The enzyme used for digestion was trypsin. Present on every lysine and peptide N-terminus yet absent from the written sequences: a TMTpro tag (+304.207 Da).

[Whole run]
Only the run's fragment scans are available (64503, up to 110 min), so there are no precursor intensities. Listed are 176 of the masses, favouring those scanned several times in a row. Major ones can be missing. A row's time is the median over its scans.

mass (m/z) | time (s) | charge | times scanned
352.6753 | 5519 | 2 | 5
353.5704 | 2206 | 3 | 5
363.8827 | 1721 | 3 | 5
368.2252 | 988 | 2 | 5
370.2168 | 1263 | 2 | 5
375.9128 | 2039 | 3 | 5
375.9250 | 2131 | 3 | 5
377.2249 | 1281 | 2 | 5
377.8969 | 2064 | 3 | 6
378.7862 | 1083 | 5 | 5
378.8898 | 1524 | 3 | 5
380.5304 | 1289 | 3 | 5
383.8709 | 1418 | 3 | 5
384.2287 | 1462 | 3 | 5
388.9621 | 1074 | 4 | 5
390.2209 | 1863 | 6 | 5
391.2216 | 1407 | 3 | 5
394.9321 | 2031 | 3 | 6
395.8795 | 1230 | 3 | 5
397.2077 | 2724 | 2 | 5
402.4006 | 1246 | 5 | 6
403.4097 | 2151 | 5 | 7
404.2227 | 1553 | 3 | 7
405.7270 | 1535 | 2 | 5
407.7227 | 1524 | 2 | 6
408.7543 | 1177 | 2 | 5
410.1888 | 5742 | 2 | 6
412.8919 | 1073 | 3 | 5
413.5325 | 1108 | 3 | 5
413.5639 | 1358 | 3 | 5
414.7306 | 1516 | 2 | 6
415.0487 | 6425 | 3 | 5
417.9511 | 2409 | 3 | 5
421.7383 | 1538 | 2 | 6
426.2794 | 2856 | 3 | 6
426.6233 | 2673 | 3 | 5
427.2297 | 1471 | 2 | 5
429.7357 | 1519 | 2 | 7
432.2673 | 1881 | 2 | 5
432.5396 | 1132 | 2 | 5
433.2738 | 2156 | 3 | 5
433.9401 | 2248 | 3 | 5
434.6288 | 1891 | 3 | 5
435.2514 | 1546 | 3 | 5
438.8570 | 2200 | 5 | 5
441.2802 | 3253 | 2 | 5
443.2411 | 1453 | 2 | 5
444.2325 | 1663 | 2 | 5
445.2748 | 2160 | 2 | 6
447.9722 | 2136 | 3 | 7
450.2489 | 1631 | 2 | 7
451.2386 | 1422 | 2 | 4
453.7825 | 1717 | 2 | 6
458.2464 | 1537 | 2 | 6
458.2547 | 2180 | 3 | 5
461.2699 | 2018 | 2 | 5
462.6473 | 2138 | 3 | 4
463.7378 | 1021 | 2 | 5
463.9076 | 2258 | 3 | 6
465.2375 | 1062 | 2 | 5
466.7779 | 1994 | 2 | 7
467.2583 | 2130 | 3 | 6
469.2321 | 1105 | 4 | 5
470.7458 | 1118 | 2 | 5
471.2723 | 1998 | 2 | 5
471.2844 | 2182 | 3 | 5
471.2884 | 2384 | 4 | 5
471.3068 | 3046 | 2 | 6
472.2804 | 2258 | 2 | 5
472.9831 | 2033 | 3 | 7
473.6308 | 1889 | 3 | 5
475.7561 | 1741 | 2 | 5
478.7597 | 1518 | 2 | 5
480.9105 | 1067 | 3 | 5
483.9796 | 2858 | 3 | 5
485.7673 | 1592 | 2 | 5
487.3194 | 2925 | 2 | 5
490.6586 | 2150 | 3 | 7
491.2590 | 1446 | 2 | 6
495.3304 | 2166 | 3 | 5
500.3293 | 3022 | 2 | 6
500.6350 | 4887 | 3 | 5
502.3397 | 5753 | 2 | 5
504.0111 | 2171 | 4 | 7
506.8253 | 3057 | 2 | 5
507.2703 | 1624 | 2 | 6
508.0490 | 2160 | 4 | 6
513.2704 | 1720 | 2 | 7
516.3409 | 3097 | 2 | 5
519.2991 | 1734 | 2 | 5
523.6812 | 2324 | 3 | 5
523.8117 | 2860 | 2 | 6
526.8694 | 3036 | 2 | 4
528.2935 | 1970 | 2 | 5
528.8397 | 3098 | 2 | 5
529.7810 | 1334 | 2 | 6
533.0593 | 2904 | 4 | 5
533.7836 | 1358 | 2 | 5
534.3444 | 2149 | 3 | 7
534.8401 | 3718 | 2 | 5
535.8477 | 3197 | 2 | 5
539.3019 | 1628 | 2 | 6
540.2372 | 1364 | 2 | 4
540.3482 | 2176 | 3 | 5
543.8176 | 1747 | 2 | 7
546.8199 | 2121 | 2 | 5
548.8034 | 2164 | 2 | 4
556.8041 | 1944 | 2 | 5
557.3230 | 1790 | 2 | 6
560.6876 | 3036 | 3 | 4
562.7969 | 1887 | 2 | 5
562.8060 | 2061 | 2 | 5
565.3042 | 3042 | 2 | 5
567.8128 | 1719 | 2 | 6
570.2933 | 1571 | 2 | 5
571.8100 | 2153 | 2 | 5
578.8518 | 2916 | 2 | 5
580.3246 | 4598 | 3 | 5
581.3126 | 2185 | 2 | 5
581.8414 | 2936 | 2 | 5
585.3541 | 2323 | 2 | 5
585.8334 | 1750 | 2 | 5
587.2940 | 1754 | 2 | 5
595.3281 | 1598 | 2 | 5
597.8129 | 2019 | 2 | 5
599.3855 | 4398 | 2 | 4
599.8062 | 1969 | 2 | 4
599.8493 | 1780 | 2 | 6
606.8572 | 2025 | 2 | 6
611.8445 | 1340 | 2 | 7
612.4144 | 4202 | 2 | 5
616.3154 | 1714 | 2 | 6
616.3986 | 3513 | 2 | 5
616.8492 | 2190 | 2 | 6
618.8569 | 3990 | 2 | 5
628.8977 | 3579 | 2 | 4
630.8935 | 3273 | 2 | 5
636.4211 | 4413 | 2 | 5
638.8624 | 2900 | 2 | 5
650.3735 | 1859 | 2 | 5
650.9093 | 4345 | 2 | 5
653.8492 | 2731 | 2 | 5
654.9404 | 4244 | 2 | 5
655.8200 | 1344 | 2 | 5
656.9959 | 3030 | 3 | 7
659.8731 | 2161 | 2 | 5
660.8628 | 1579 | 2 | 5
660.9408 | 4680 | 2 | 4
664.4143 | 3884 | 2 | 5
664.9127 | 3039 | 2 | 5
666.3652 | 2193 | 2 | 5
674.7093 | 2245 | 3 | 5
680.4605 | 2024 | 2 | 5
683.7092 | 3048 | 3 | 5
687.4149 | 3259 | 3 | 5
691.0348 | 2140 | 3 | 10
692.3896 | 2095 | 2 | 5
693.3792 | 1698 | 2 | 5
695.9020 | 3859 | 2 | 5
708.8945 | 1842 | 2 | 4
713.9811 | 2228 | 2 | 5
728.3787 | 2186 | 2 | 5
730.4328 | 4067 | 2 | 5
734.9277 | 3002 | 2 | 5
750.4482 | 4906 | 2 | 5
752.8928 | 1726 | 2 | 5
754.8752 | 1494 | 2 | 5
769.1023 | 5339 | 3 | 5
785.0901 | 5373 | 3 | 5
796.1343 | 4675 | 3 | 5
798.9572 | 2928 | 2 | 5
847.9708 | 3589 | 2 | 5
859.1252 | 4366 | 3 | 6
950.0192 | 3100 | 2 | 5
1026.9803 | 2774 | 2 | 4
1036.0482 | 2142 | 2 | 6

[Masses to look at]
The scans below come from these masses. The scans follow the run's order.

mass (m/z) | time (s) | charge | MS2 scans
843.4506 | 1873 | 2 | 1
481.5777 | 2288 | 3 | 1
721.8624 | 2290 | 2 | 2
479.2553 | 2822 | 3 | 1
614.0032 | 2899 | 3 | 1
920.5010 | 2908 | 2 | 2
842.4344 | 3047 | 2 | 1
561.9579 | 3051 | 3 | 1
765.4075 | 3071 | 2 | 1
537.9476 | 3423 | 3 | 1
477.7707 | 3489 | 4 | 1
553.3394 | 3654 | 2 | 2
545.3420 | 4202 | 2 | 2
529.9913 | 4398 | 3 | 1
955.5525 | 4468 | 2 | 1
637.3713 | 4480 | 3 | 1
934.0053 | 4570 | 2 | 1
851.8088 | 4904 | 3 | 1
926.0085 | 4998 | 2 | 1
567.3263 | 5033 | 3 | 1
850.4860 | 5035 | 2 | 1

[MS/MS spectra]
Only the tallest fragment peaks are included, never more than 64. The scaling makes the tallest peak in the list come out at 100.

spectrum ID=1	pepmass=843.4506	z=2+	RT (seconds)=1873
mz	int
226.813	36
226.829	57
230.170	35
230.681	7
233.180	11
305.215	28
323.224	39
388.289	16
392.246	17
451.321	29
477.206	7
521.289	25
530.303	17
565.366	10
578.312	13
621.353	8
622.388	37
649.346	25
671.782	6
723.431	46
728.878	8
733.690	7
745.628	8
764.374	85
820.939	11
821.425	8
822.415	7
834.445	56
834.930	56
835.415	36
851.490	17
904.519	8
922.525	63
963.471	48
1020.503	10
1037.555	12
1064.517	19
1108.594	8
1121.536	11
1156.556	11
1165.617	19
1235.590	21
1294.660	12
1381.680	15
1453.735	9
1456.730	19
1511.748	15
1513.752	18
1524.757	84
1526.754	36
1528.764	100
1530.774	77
Likeliest peptide: SEGADAQTGNK
Assignment confidence: confident
Peak identities: 305.215: whole tag; 392.246: b1; 451.321: y1; 521.289: b2; 565.366: y2; 578.312: b3; 621.353: a4; 622.388: y3; 649.346: b4; 723.431: y4; 764.374: b5; 834.445: p-H2O^2; 834.930: p-NH3^2; 835.415: b6; 851.490: y5; 904.519: y6-H2O; 922.525: y6; 963.471: b7; 1037.555: y7; 1064.517: b8; 1108.594: y8; 1121.536: b9; 1165.617: y9; 1235.590: b10; 1294.660: y10

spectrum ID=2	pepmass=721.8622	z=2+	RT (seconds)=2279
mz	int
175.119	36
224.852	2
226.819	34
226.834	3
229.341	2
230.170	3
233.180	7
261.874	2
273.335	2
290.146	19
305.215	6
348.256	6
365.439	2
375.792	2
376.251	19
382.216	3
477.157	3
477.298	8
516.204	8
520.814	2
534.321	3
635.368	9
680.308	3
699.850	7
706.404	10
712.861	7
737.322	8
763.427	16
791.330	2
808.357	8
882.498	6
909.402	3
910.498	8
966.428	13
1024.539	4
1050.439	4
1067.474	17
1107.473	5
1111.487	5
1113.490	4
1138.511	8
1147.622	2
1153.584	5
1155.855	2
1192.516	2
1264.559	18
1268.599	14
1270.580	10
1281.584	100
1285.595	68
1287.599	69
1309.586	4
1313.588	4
Likeliest peptide: ATGTAGFNEDR
Assignment confidence: confident
Peak identities: 175.119: y1; 290.146: y2; 305.215: whole tag; 348.256: a1; 376.251: b1; 477.298: b2; 516.204: y4-NH3; 534.321: b3; 635.368: b4; 706.404: b5; 712.861: p-H2O^2; 737.322: y6; 763.427: b6; 791.330: y7-NH3; 808.357: y7; 882.498: a7; 909.402: y8; 910.498: b7; 966.428: y9; 1024.539: b8; 1050.439: y10-NH3; 1067.474: y10; 1153.584: b9; 1268.599: b10

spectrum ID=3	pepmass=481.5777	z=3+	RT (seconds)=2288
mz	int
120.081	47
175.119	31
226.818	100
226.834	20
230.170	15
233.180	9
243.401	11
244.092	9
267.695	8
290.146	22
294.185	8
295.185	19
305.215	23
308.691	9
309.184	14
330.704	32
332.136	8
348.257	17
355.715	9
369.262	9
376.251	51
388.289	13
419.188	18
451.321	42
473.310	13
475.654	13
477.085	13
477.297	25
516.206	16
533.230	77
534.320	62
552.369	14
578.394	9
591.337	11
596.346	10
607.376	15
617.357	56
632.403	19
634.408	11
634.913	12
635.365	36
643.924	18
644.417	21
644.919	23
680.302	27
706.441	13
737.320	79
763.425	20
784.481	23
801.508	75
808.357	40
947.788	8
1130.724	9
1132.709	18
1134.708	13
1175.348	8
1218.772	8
Same neutral mass as scan 2, at another charge and at about the same time. The peaks in common include that scan's b2, b3, b4, b6, y1, y2, y6 and y7.
Likeliest peptide: ATGTAGFNEDR
Assignment confidence: confident
Peak identities: 120.081: immonium F; 175.119: y1; 244.092: NE internal; 290.146: y2; 305.215: whole tag; 332.136: y5-NH3^2; 348.257: a1; 376.251: b1; 419.188: y3; 477.297: b2; 516.206: y4-NH3; 533.230: y4; 534.320: b3; 607.376: a4; 617.357: b4-H2O; 635.365: b4; 680.302: y5; 737.320: y6; 763.425: b6; 808.357: y7

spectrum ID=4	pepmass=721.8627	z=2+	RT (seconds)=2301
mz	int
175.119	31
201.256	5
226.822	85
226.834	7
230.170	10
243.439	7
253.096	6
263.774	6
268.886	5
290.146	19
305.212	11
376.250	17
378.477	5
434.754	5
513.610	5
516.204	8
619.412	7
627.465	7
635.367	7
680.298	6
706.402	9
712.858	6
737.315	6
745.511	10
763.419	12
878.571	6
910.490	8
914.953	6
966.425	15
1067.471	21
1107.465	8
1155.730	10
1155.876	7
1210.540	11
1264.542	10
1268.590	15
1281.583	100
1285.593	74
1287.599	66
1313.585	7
The same neutral mass as scan 3, in a different charge state and at about the same time. Recurring here: scan 3's b1, b4, b6, y1, y2, y5 and y6.
Likeliest peptide: ATGTAGFNEDR
Assignment confidence: confident
Peak identities: 175.119: y1; 290.146: y2; 305.212: whole tag; 376.250: b1; 516.204: y4-NH3; 635.367: b4; 680.298: y5; 706.402: b5; 712.858: p-H2O^2; 737.315: y6; 763.419: b6; 910.490: b7; 966.425: y9; 1067.471: y10; 1268.590: b10

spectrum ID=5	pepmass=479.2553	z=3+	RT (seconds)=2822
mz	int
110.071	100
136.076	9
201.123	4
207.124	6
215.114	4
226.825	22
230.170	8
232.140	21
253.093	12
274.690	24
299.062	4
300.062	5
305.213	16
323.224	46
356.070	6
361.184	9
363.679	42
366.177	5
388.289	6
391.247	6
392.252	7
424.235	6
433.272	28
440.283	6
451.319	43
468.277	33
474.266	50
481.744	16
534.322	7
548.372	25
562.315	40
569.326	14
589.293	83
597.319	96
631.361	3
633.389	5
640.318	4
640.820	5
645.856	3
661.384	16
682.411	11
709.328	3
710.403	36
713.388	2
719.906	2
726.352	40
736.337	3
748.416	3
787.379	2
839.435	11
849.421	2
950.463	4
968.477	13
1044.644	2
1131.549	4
Likeliest peptide: YEIHDIEGR
Assignment confidence: confident
Peak identities: 110.071: immonium H; 136.076: immonium Y; 215.114: y2-NH3; 232.140: y2; 253.093: HD internal; 305.213: whole tag; 361.184: y3; 363.679: y6^2; 366.177: IHD internal; 424.235: b4^2; 440.283: a1; 468.277: b1; 474.266: y4; 481.744: b5^2; 569.326: a2; 589.293: y5; 597.319: b2; 682.411: a3; 709.328: y6-NH3; 710.403: b3; 726.352: y6; 839.435: y7; 950.463: y8-H2O; 968.477: y8

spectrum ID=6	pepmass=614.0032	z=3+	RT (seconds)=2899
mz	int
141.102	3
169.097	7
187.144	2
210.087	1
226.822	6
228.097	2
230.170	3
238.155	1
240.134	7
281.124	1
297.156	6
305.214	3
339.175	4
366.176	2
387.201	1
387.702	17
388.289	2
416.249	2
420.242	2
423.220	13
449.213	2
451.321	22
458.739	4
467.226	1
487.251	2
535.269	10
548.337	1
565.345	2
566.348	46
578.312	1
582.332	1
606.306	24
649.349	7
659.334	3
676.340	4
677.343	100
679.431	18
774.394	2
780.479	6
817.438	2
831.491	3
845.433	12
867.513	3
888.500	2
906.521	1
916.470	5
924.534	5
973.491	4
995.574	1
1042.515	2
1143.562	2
Likeliest peptide: DDAAPAAGSTLDK
Assignment confidence: confident
Peak identities: 141.102: AP-CO internal; 169.097: AP internal; 240.134: AAP internal; 297.156: PAAG internal; 305.214: whole tag; 420.242: b1; 451.321: y1; 535.269: b2; 548.337: y2-H2O; 566.348: y2; 578.312: a3; 582.332: y9^2; 606.306: b3; 649.349: a4; 659.334: b4-H2O; 677.343: b4; 679.431: y3; 774.394: b5; 780.479: y4; 817.438: a6; 845.433: b6; 867.513: y5; 906.521: y6-H2O; 916.470: b7; 924.534: y6; 973.491: b8; 995.574: y7; 1042.515: b9-H2O; 1143.562: b10-H2O

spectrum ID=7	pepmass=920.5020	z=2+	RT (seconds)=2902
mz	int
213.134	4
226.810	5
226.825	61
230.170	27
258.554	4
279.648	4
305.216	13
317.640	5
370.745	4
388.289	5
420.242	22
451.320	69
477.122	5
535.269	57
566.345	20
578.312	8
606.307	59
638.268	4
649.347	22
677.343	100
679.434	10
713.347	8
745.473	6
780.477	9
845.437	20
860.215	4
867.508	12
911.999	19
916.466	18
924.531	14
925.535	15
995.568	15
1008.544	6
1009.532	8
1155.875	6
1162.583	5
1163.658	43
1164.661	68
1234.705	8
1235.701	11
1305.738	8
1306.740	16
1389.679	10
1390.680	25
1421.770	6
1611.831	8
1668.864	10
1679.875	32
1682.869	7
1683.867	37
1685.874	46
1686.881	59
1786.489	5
The same neutral mass as scan 6, at another charge and at about the same time. Recurring here: scan 6's b7, y1, y2, y3, y4, y5, y6 and y7.
Likeliest peptide: DDAAPAAGSTLDK
Assignment confidence: confident
Peak identities: 305.216: whole tag; 420.242: b1; 451.320: y1; 535.269: b2; 566.345: y2; 578.312: a3; 606.307: b3; 649.347: a4; 677.343: b4; 679.434: y3; 780.477: y4; 845.437: b6; 867.508: y5; 911.999: p-NH3^2; 916.466: b7; 924.531: y6; 925.535: y6 M+1; 995.568: y7; 1163.658: y9; 1234.705: y10; 1235.701: y10 M+1; 1305.738: y11; 1389.679: b12

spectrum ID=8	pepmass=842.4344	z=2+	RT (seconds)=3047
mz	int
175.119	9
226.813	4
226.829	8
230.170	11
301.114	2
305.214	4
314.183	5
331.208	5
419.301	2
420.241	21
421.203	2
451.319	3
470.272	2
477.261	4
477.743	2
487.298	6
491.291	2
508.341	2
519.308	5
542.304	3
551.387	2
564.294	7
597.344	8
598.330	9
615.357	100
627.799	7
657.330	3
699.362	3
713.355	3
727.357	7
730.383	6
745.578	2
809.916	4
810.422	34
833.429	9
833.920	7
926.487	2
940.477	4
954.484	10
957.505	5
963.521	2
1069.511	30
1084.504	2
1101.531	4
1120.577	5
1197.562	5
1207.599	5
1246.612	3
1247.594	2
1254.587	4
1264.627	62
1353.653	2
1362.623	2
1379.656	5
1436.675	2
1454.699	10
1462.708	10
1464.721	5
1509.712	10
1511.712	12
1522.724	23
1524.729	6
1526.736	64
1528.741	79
Likeliest peptide: DGSYNIDQGVGVR
Assignment confidence: confident
Peak identities: 175.119: y1; 301.114: DQG internal; 305.214: whole tag; 314.183: y3-NH3; 331.208: y3; 420.241: b1; 470.272: y5-NH3; 477.261: b2; 487.298: y5; 564.294: b3; 598.330: y6-NH3; 615.357: y6; 699.362: a4; 713.355: y7-NH3; 727.357: b4; 730.383: y7; 833.429: p-H2O^2; 833.920: p-NH3^2; 926.487: a6; 940.477: y9-NH3; 954.484: b6; 957.505: y9; 1069.511: b7; 1120.577: y10; 1197.562: b8; 1207.599: y11; 1246.612: y12-H2O; 1247.594: y12-NH3; 1254.587: b9; 1264.627: y12; 1353.653: b10

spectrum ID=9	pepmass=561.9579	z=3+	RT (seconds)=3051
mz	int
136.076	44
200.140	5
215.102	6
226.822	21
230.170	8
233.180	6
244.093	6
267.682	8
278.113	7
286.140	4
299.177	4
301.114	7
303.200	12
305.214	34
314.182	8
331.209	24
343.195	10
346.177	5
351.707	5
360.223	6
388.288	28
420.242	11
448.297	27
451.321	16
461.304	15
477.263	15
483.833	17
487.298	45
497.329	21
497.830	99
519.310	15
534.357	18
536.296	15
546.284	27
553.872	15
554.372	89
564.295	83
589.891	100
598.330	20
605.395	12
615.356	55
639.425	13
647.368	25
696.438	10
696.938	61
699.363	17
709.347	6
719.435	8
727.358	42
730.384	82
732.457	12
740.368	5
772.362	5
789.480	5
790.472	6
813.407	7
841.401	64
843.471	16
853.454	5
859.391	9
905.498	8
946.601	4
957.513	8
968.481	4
The same neutral mass as scan 8, in a different charge state and at about the same time. Recurring here: that scan's b2, b3, b4, y3, y5, y6, y7 and y9.
Likeliest peptide: DGSYNIDQGVGVR
Assignment confidence: confident
Peak identities: 136.076: immonium Y; 244.093: DQ internal; 278.113: YN internal; 301.114: DQG internal; 305.214: whole tag; 314.182: y3-NH3; 331.209: y3; 420.242: b1; 477.263: b2; 487.298: y5; 536.296: a3; 546.284: b3-H2O; 564.295: b3; 598.330: y6-NH3; 615.356: y6; 699.363: a4; 709.347: b4-H2O; 727.358: b4; 730.384: y7; 813.407: a5; 841.401: b5; 843.471: y8; 957.513: y9

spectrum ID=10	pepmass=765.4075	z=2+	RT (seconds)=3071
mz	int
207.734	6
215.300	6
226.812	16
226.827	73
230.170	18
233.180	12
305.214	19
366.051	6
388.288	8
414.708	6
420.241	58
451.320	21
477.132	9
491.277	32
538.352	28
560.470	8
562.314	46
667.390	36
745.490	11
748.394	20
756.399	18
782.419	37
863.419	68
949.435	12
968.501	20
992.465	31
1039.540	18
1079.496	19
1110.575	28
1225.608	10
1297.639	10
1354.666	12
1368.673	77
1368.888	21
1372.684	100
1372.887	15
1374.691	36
Likeliest peptide: DAAWDESK
Assignment confidence: confident
Peak identities: 305.214: whole tag; 420.241: b1; 451.320: y1; 491.277: b2; 538.352: y2; 562.314: b3; 667.390: y3; 748.394: b4; 756.399: p-H2O^2; 782.419: y4; 863.419: b5; 968.501: y5; 992.465: b6; 1039.540: y6; 1079.496: b7; 1110.575: y7

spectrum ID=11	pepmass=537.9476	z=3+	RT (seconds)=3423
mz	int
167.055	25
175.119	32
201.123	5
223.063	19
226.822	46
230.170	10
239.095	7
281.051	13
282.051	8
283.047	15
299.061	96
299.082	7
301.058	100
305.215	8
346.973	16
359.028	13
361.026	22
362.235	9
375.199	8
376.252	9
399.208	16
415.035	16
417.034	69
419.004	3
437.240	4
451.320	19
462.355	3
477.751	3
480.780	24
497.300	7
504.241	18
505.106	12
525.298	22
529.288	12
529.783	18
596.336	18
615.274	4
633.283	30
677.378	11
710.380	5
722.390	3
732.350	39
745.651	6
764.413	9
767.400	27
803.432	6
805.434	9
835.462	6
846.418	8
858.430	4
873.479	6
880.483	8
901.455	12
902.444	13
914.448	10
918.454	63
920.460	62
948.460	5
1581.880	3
Likeliest peptide: GYANGLVEEAER
Assignment confidence: confident
Peak identities: 175.119: y1; 305.215: whole tag; 362.235: b1; 375.199: y3; 497.300: a2; 504.241: y4; 525.298: b2; 596.336: b3; 615.274: y5-H2O; 633.283: y5; 710.380: b4; 732.350: y6; 767.400: b5; 880.483: b6

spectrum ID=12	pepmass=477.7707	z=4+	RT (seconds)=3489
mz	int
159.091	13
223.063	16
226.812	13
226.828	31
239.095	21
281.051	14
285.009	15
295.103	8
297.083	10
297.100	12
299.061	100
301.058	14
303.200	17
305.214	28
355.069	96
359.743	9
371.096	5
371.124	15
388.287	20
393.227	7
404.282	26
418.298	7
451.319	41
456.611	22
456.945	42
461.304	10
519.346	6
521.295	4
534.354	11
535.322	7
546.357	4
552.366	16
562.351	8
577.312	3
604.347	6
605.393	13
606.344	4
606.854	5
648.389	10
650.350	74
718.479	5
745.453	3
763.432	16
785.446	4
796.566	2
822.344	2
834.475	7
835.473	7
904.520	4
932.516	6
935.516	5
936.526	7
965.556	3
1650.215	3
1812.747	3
Likeliest peptide: LTEHFHTWTK
Assignment confidence: fairly confident
Peak identities: 159.091: immonium W; 305.214: whole tag; 393.227: b4^2; 418.298: b1; 451.319: y1; 519.346: b2; 534.354: y2-H2O; 552.366: y2; 648.389: b3; 785.446: b4; 904.520: a5; 932.516: b5

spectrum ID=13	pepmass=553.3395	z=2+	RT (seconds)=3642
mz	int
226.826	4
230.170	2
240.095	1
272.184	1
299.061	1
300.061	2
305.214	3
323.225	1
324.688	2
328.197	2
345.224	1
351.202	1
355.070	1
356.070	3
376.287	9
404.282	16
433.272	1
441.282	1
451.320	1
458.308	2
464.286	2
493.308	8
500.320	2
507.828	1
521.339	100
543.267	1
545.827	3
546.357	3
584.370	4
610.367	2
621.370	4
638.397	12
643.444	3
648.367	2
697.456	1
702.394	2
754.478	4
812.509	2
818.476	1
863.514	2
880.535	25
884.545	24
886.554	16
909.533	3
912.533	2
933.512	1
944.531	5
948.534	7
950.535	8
Likeliest peptide: VPM[+15.9949]IGIR
Assignment confidence: fairly confident
Peak identities: 305.214: whole tag; 328.197: y3-NH3; 345.224: y3; 376.287: a1; 404.282: b1; 441.282: y4-NH3; 458.308: y4; 521.339: p-CH4SO^2; 584.370: b3-CH4SO; 638.397: y6-CH4SO; 648.367: b3; 697.456: b4-CH4SO; 702.394: y6; 754.478: b5-CH4SO; 818.476: b5

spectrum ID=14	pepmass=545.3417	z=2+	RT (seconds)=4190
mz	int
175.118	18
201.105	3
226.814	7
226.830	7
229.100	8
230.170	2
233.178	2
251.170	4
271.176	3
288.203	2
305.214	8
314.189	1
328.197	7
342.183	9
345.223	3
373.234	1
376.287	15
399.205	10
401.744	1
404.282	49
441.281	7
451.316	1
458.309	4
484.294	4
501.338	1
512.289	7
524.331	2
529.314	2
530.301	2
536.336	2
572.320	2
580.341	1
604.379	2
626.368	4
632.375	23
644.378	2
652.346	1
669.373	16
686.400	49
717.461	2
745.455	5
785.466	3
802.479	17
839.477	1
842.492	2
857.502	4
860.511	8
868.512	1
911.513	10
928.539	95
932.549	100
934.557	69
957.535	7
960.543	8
Against scan 13, the neutral mass is about 16.00 Da lighter. Recurring here: scan 13's b1, y3 and y4. Moved by the same mass: scan 13's b3 to 632.375, b5 to 802.479, y6 to 686.400.
Likeliest peptide: VPMIGIR
Assignment confidence: confident
Peak identities: 175.118: y1; 271.176: y2-NH3; 288.203: y2; 305.214: whole tag; 328.197: y3-NH3; 342.183: PMI internal; 345.223: y3; 376.287: a1; 399.205: PMIG internal; 404.282: b1; 441.281: y4-NH3; 458.309: y4; 501.338: b2; 512.289: PMIGI internal; 536.336: p-H2O^2; 572.320: y5-NH3; 604.379: a3; 632.375: b3; 669.373: y6-NH3; 686.400: y6; 717.461: a4; 745.455: b4; 802.479: b5

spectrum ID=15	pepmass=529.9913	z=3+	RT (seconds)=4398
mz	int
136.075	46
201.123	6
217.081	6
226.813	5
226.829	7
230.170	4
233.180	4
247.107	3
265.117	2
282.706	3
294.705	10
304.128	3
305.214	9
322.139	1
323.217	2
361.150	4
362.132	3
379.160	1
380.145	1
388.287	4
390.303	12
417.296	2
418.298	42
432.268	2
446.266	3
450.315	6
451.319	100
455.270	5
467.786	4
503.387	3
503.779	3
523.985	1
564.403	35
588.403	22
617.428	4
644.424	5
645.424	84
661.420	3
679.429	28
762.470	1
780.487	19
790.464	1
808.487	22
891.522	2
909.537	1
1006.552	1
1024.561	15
Likeliest peptide: LIGGYTDLK
Assignment confidence: confident
Peak identities: 136.075: immonium Y; 217.081: TD internal; 247.107: YT-H2O internal; 265.117: YT internal; 282.706: y2^2; 304.128: GYT-H2O internal; 305.214: whole tag; 322.139: GYT internal; 362.132: YTD-H2O internal; 379.160: GGYT internal; 380.145: YTD internal; 390.303: a1; 418.298: b1; 451.319: y1; 503.387: a2; 523.985: p-H2O^3; 564.403: y2; 588.403: b3; 617.428: a4; 645.424: b4; 661.420: y3-H2O; 679.429: y3; 762.470: y4-H2O; 780.487: a5; 808.487: b5; 891.522: b6-H2O; 909.537: b6; 1006.552: b7-H2O; 1024.561: b7

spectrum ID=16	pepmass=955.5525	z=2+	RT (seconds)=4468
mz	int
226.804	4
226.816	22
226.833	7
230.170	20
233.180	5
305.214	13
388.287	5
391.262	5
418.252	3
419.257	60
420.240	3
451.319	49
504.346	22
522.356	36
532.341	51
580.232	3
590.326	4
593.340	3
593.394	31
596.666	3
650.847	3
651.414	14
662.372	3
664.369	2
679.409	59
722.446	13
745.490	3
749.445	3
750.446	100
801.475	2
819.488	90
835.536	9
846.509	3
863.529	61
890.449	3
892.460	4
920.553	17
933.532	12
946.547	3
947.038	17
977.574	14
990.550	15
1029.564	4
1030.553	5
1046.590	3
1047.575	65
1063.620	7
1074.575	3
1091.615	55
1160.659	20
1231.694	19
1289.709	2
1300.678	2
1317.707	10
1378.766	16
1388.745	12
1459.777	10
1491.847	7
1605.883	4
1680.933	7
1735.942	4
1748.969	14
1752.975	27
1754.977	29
Likeliest peptide: NIFAIGGNPEAAK
Assignment confidence: confident
Peak identities: 305.214: whole tag; 391.262: a1; 419.257: b1; 451.319: y1; 504.346: a2; 522.356: y2; 532.341: b2; 593.394: y3; 651.414: a3; 679.409: b3; 722.446: a4; 750.446: b4; 801.475: y5-H2O; 819.488: y5; 835.536: a5; 846.509: b5-NH3; 863.529: b5; 920.553: b6; 933.532: y6; 946.547: p-H2O^2; 947.038: p-NH3^2; 977.574: b7; 990.550: y7; 1029.564: y8-H2O; 1030.553: y8-NH3; 1047.575: y8; 1063.620: a8; 1091.615: b8; 1160.659: y9; 1231.694: y10; 1289.709: a10; 1300.678: b10-NH3; 1317.707: b10; 1378.766: y11; 1388.745: b11; 1459.777: b12; 1491.847: y12

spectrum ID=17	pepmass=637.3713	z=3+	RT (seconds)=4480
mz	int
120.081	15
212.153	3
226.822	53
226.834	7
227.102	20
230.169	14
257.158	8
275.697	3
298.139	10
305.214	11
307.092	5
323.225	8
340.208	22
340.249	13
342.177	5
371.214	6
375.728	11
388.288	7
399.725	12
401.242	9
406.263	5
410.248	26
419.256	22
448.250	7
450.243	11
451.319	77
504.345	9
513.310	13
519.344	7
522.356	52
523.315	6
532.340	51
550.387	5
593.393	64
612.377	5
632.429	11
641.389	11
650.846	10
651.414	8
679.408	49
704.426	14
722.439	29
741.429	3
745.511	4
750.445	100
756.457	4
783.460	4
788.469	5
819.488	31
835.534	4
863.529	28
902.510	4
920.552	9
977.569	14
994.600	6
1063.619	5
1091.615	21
The same neutral mass as scan 16, at another charge and at about the same time. Shared peaks include that scan's b5, b6, b7, b8, y1, y2, y3 and y5.
Likeliest peptide: NIFAIGGNPEAAK
Assignment confidence: confident
Peak identities: 120.081: immonium F; 227.102: PE internal; 298.139: PEA internal; 305.214: whole tag; 342.177: IGGN internal; 401.242: y5-H2O^2; 410.248: y5^2; 419.256: b1; 451.319: y1; 504.345: a2; 522.356: y2; 532.340: b2; 593.393: y3; 651.414: a3; 679.408: b3; 704.426: y4-H2O; 722.439: y4; 750.445: b4; 819.488: y5; 835.534: a5; 863.529: b5; 920.552: b6; 977.569: b7; 1063.619: a8; 1091.615: b8

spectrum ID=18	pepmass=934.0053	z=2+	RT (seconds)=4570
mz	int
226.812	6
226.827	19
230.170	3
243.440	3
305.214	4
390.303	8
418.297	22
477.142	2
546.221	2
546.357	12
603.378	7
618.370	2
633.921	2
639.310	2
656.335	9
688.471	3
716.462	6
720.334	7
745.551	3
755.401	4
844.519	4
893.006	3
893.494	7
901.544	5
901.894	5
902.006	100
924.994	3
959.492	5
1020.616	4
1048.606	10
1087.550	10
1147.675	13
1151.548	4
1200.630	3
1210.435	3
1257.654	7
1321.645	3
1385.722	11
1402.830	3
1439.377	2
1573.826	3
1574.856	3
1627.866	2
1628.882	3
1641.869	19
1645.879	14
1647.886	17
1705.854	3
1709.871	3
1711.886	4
Likeliest peptide: IQGLGAGFVPSVM[+15.9949]DR
Assignment confidence: confident
Peak identities: 305.214: whole tag; 390.303: a1; 418.297: b1; 546.221: PSVM[+15.9949]D internal; 546.357: b2; 603.378: b3; 656.335: y6-CH4SO; 688.471: a4; 716.462: b4; 720.334: y6; 755.401: y7-CH4SO; 844.519: b6; 901.544: b7; 902.006: p-CH4SO^2; 924.994: p-H2O^2; 959.492: y9-CH4SO; 1020.616: a8; 1048.606: b8; 1087.550: y11-CH4SO; 1147.675: b9; 1151.548: y11; 1200.630: y12-CH4SO; 1257.654: y13-CH4SO; 1321.645: y13; 1385.722: y14-CH4SO

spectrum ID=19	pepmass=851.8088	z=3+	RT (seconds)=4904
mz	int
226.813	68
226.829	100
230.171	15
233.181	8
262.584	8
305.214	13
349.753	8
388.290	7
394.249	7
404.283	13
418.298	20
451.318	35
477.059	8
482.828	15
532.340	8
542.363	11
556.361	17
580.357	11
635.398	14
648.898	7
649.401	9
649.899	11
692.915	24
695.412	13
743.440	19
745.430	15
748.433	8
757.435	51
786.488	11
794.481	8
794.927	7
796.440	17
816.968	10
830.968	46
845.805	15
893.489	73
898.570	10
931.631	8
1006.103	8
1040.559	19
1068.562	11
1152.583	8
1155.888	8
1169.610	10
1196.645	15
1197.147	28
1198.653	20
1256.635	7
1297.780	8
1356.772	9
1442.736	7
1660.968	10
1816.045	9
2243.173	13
Likeliest peptide: INKFWSEFPSEEK
Assignment confidence: confident
Peak identities: 305.214: whole tag; 418.298: b1; 451.318: y1; 482.828: b3^2; 532.340: b2; 556.361: b4^2; 580.357: y2; 649.401: b5^2; 649.899: b5^2 M+1; 692.915: b6^2; 748.433: b7-H2O^2; 757.435: b7^2; 796.440: y4; 830.968: b8^2; 845.805: p-H2O^3; 893.489: y5; 1040.559: y6; 1068.562: y12^2; 1152.583: y7-NH3; 1169.610: y7; 1256.635: y8; 1297.780: b5

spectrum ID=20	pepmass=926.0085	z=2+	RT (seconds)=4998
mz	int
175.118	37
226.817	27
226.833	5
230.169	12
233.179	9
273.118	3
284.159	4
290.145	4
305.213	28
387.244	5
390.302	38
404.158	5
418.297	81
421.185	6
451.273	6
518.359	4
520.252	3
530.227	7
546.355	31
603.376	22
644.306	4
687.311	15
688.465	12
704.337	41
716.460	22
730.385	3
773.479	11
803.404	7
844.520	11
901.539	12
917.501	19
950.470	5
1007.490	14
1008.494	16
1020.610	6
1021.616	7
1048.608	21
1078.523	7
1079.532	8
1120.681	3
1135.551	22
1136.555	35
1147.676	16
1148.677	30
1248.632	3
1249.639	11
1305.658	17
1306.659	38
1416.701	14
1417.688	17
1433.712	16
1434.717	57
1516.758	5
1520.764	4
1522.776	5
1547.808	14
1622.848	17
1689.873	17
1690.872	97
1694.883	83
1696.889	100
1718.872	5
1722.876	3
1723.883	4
Against scan 18, this peptide measures about 15.99 Da lighter. The peaks in common include scan 18's b1, b2, b3, b4, b6, b7, b8 and b9. Shifted by that mass: scan 18's y6 to 704.337, y11 to 1135.551, y13 to 1305.658.
Likeliest peptide: IQGLGAGFVPSVMDR
Assignment confidence: confident
Peak identities: 175.118: y1; 273.118: y2-NH3; 284.159: VPS internal; 290.145: y2; 305.213: whole tag; 390.302: a1; 404.158: y3-NH3; 418.297: b1; 421.185: y3; 518.359: a2; 520.252: y4; 530.227: PSVMD internal; 546.355: b2; 603.376: b3; 687.311: y6-NH3; 688.465: a4; 704.337: y6; 716.460: b4; 773.479: b5; 803.404: y7; 844.520: b6; 901.539: b7; 950.470: y8; 1007.490: y9; 1008.494: y9 M+1; 1020.610: a8; 1021.616: a8 M+1; 1048.608: b8; 1078.523: y10; 1079.532: y10 M+1; 1135.551: y11; 1147.676: b9; 1248.632: y12; 1305.658: y13; 1433.712: y14

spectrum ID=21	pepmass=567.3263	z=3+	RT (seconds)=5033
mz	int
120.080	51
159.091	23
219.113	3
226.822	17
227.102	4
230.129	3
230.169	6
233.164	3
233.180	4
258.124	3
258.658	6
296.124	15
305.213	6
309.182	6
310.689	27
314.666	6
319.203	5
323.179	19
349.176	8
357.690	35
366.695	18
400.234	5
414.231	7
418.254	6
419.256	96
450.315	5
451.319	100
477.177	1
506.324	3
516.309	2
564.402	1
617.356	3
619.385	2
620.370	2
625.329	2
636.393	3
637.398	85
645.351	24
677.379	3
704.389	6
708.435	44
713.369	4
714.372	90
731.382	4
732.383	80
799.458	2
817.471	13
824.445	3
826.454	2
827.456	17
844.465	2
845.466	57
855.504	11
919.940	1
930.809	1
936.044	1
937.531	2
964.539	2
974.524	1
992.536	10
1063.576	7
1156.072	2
Likeliest peptide: NPESLFAWK
Assignment confidence: confident
Peak identities: 120.080: immonium F; 159.091: immonium W; 219.113: FA internal; 227.102: PE internal; 230.129: AW-CO internal; 258.124: AW internal; 305.213: whole tag; 310.689: y2-NH3^2; 319.203: y2^2; 419.256: b1; 451.319: y1; 516.309: b2; 617.356: a3; 619.385: y2-H2O; 620.370: y2-NH3; 637.398: y2; 645.351: b3; 704.389: a4; 708.435: y3; 714.372: b4-H2O; 732.383: b4; 817.471: a5; 827.456: b5-H2O; 845.466: b5; 855.504: y4; 964.539: a6; 974.524: b6-H2O; 992.536: b6; 1063.576: b7

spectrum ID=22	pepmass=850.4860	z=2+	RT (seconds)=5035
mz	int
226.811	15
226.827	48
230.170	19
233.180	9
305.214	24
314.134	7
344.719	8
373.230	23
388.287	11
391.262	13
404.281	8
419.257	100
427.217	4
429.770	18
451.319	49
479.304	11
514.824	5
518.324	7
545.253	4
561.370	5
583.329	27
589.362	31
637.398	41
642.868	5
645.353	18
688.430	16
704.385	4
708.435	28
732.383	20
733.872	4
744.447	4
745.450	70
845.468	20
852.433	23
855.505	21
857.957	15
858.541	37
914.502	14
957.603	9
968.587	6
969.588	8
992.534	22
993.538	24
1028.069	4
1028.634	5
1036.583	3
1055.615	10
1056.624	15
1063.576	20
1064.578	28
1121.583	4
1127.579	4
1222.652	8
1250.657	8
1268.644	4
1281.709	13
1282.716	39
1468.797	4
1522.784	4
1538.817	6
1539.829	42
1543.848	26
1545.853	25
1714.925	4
Same neutral mass as scan 21, at another charge and at about the same time. Recurring here: scan 21's b4, b5, b6, b7, y1, y2, y3 and y4.
Likeliest peptide: NPESLFAWK
Assignment confidence: confident
Peak identities: 305.214: whole tag; 314.134: PES internal; 391.262: a1; 419.257: b1; 427.217: PESL internal; 451.319: y1; 637.398: y2; 645.353: b3; 704.385: a4; 708.435: y3; 732.383: b4; 845.468: b5; 855.505: y4; 968.587: y5; 992.534: b6; 993.538: b6 M+1; 1055.615: y6; 1063.576: b7; 1281.709: y8

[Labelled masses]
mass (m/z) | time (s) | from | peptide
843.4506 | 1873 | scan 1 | SEGADAQTGNK
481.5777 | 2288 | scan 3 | ATGTAGFNEDR
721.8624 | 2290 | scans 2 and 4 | ATGTAGFNEDR
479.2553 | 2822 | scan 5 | YEIHDIEGR
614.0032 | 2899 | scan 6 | DDAAPAAGSTLDK
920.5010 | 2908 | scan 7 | DDAAPAAGSTLDK
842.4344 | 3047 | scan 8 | DGSYNIDQGVGVR
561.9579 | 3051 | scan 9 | DGSYNIDQGVGVR
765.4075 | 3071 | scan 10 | DAAWDESK
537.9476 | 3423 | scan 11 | GYANGLVEEAER
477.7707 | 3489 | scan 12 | LTEHFHTWTK
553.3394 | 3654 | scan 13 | VPM[+15.9949]IGIR
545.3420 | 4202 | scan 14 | VPMIGIR
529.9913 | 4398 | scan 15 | LIGGYTDLK
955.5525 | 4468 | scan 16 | NIFAIGGNPEAAK
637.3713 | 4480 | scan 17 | NIFAIGGNPEAAK
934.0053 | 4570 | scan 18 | IQGLGAGFVPSVM[+15.9949]DR
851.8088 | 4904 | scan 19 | INKFWSEFPSEEK
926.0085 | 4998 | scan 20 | IQGLGAGFVPSVMDR
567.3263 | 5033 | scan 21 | NPESLFAWK
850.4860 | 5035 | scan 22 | NPESLFAWK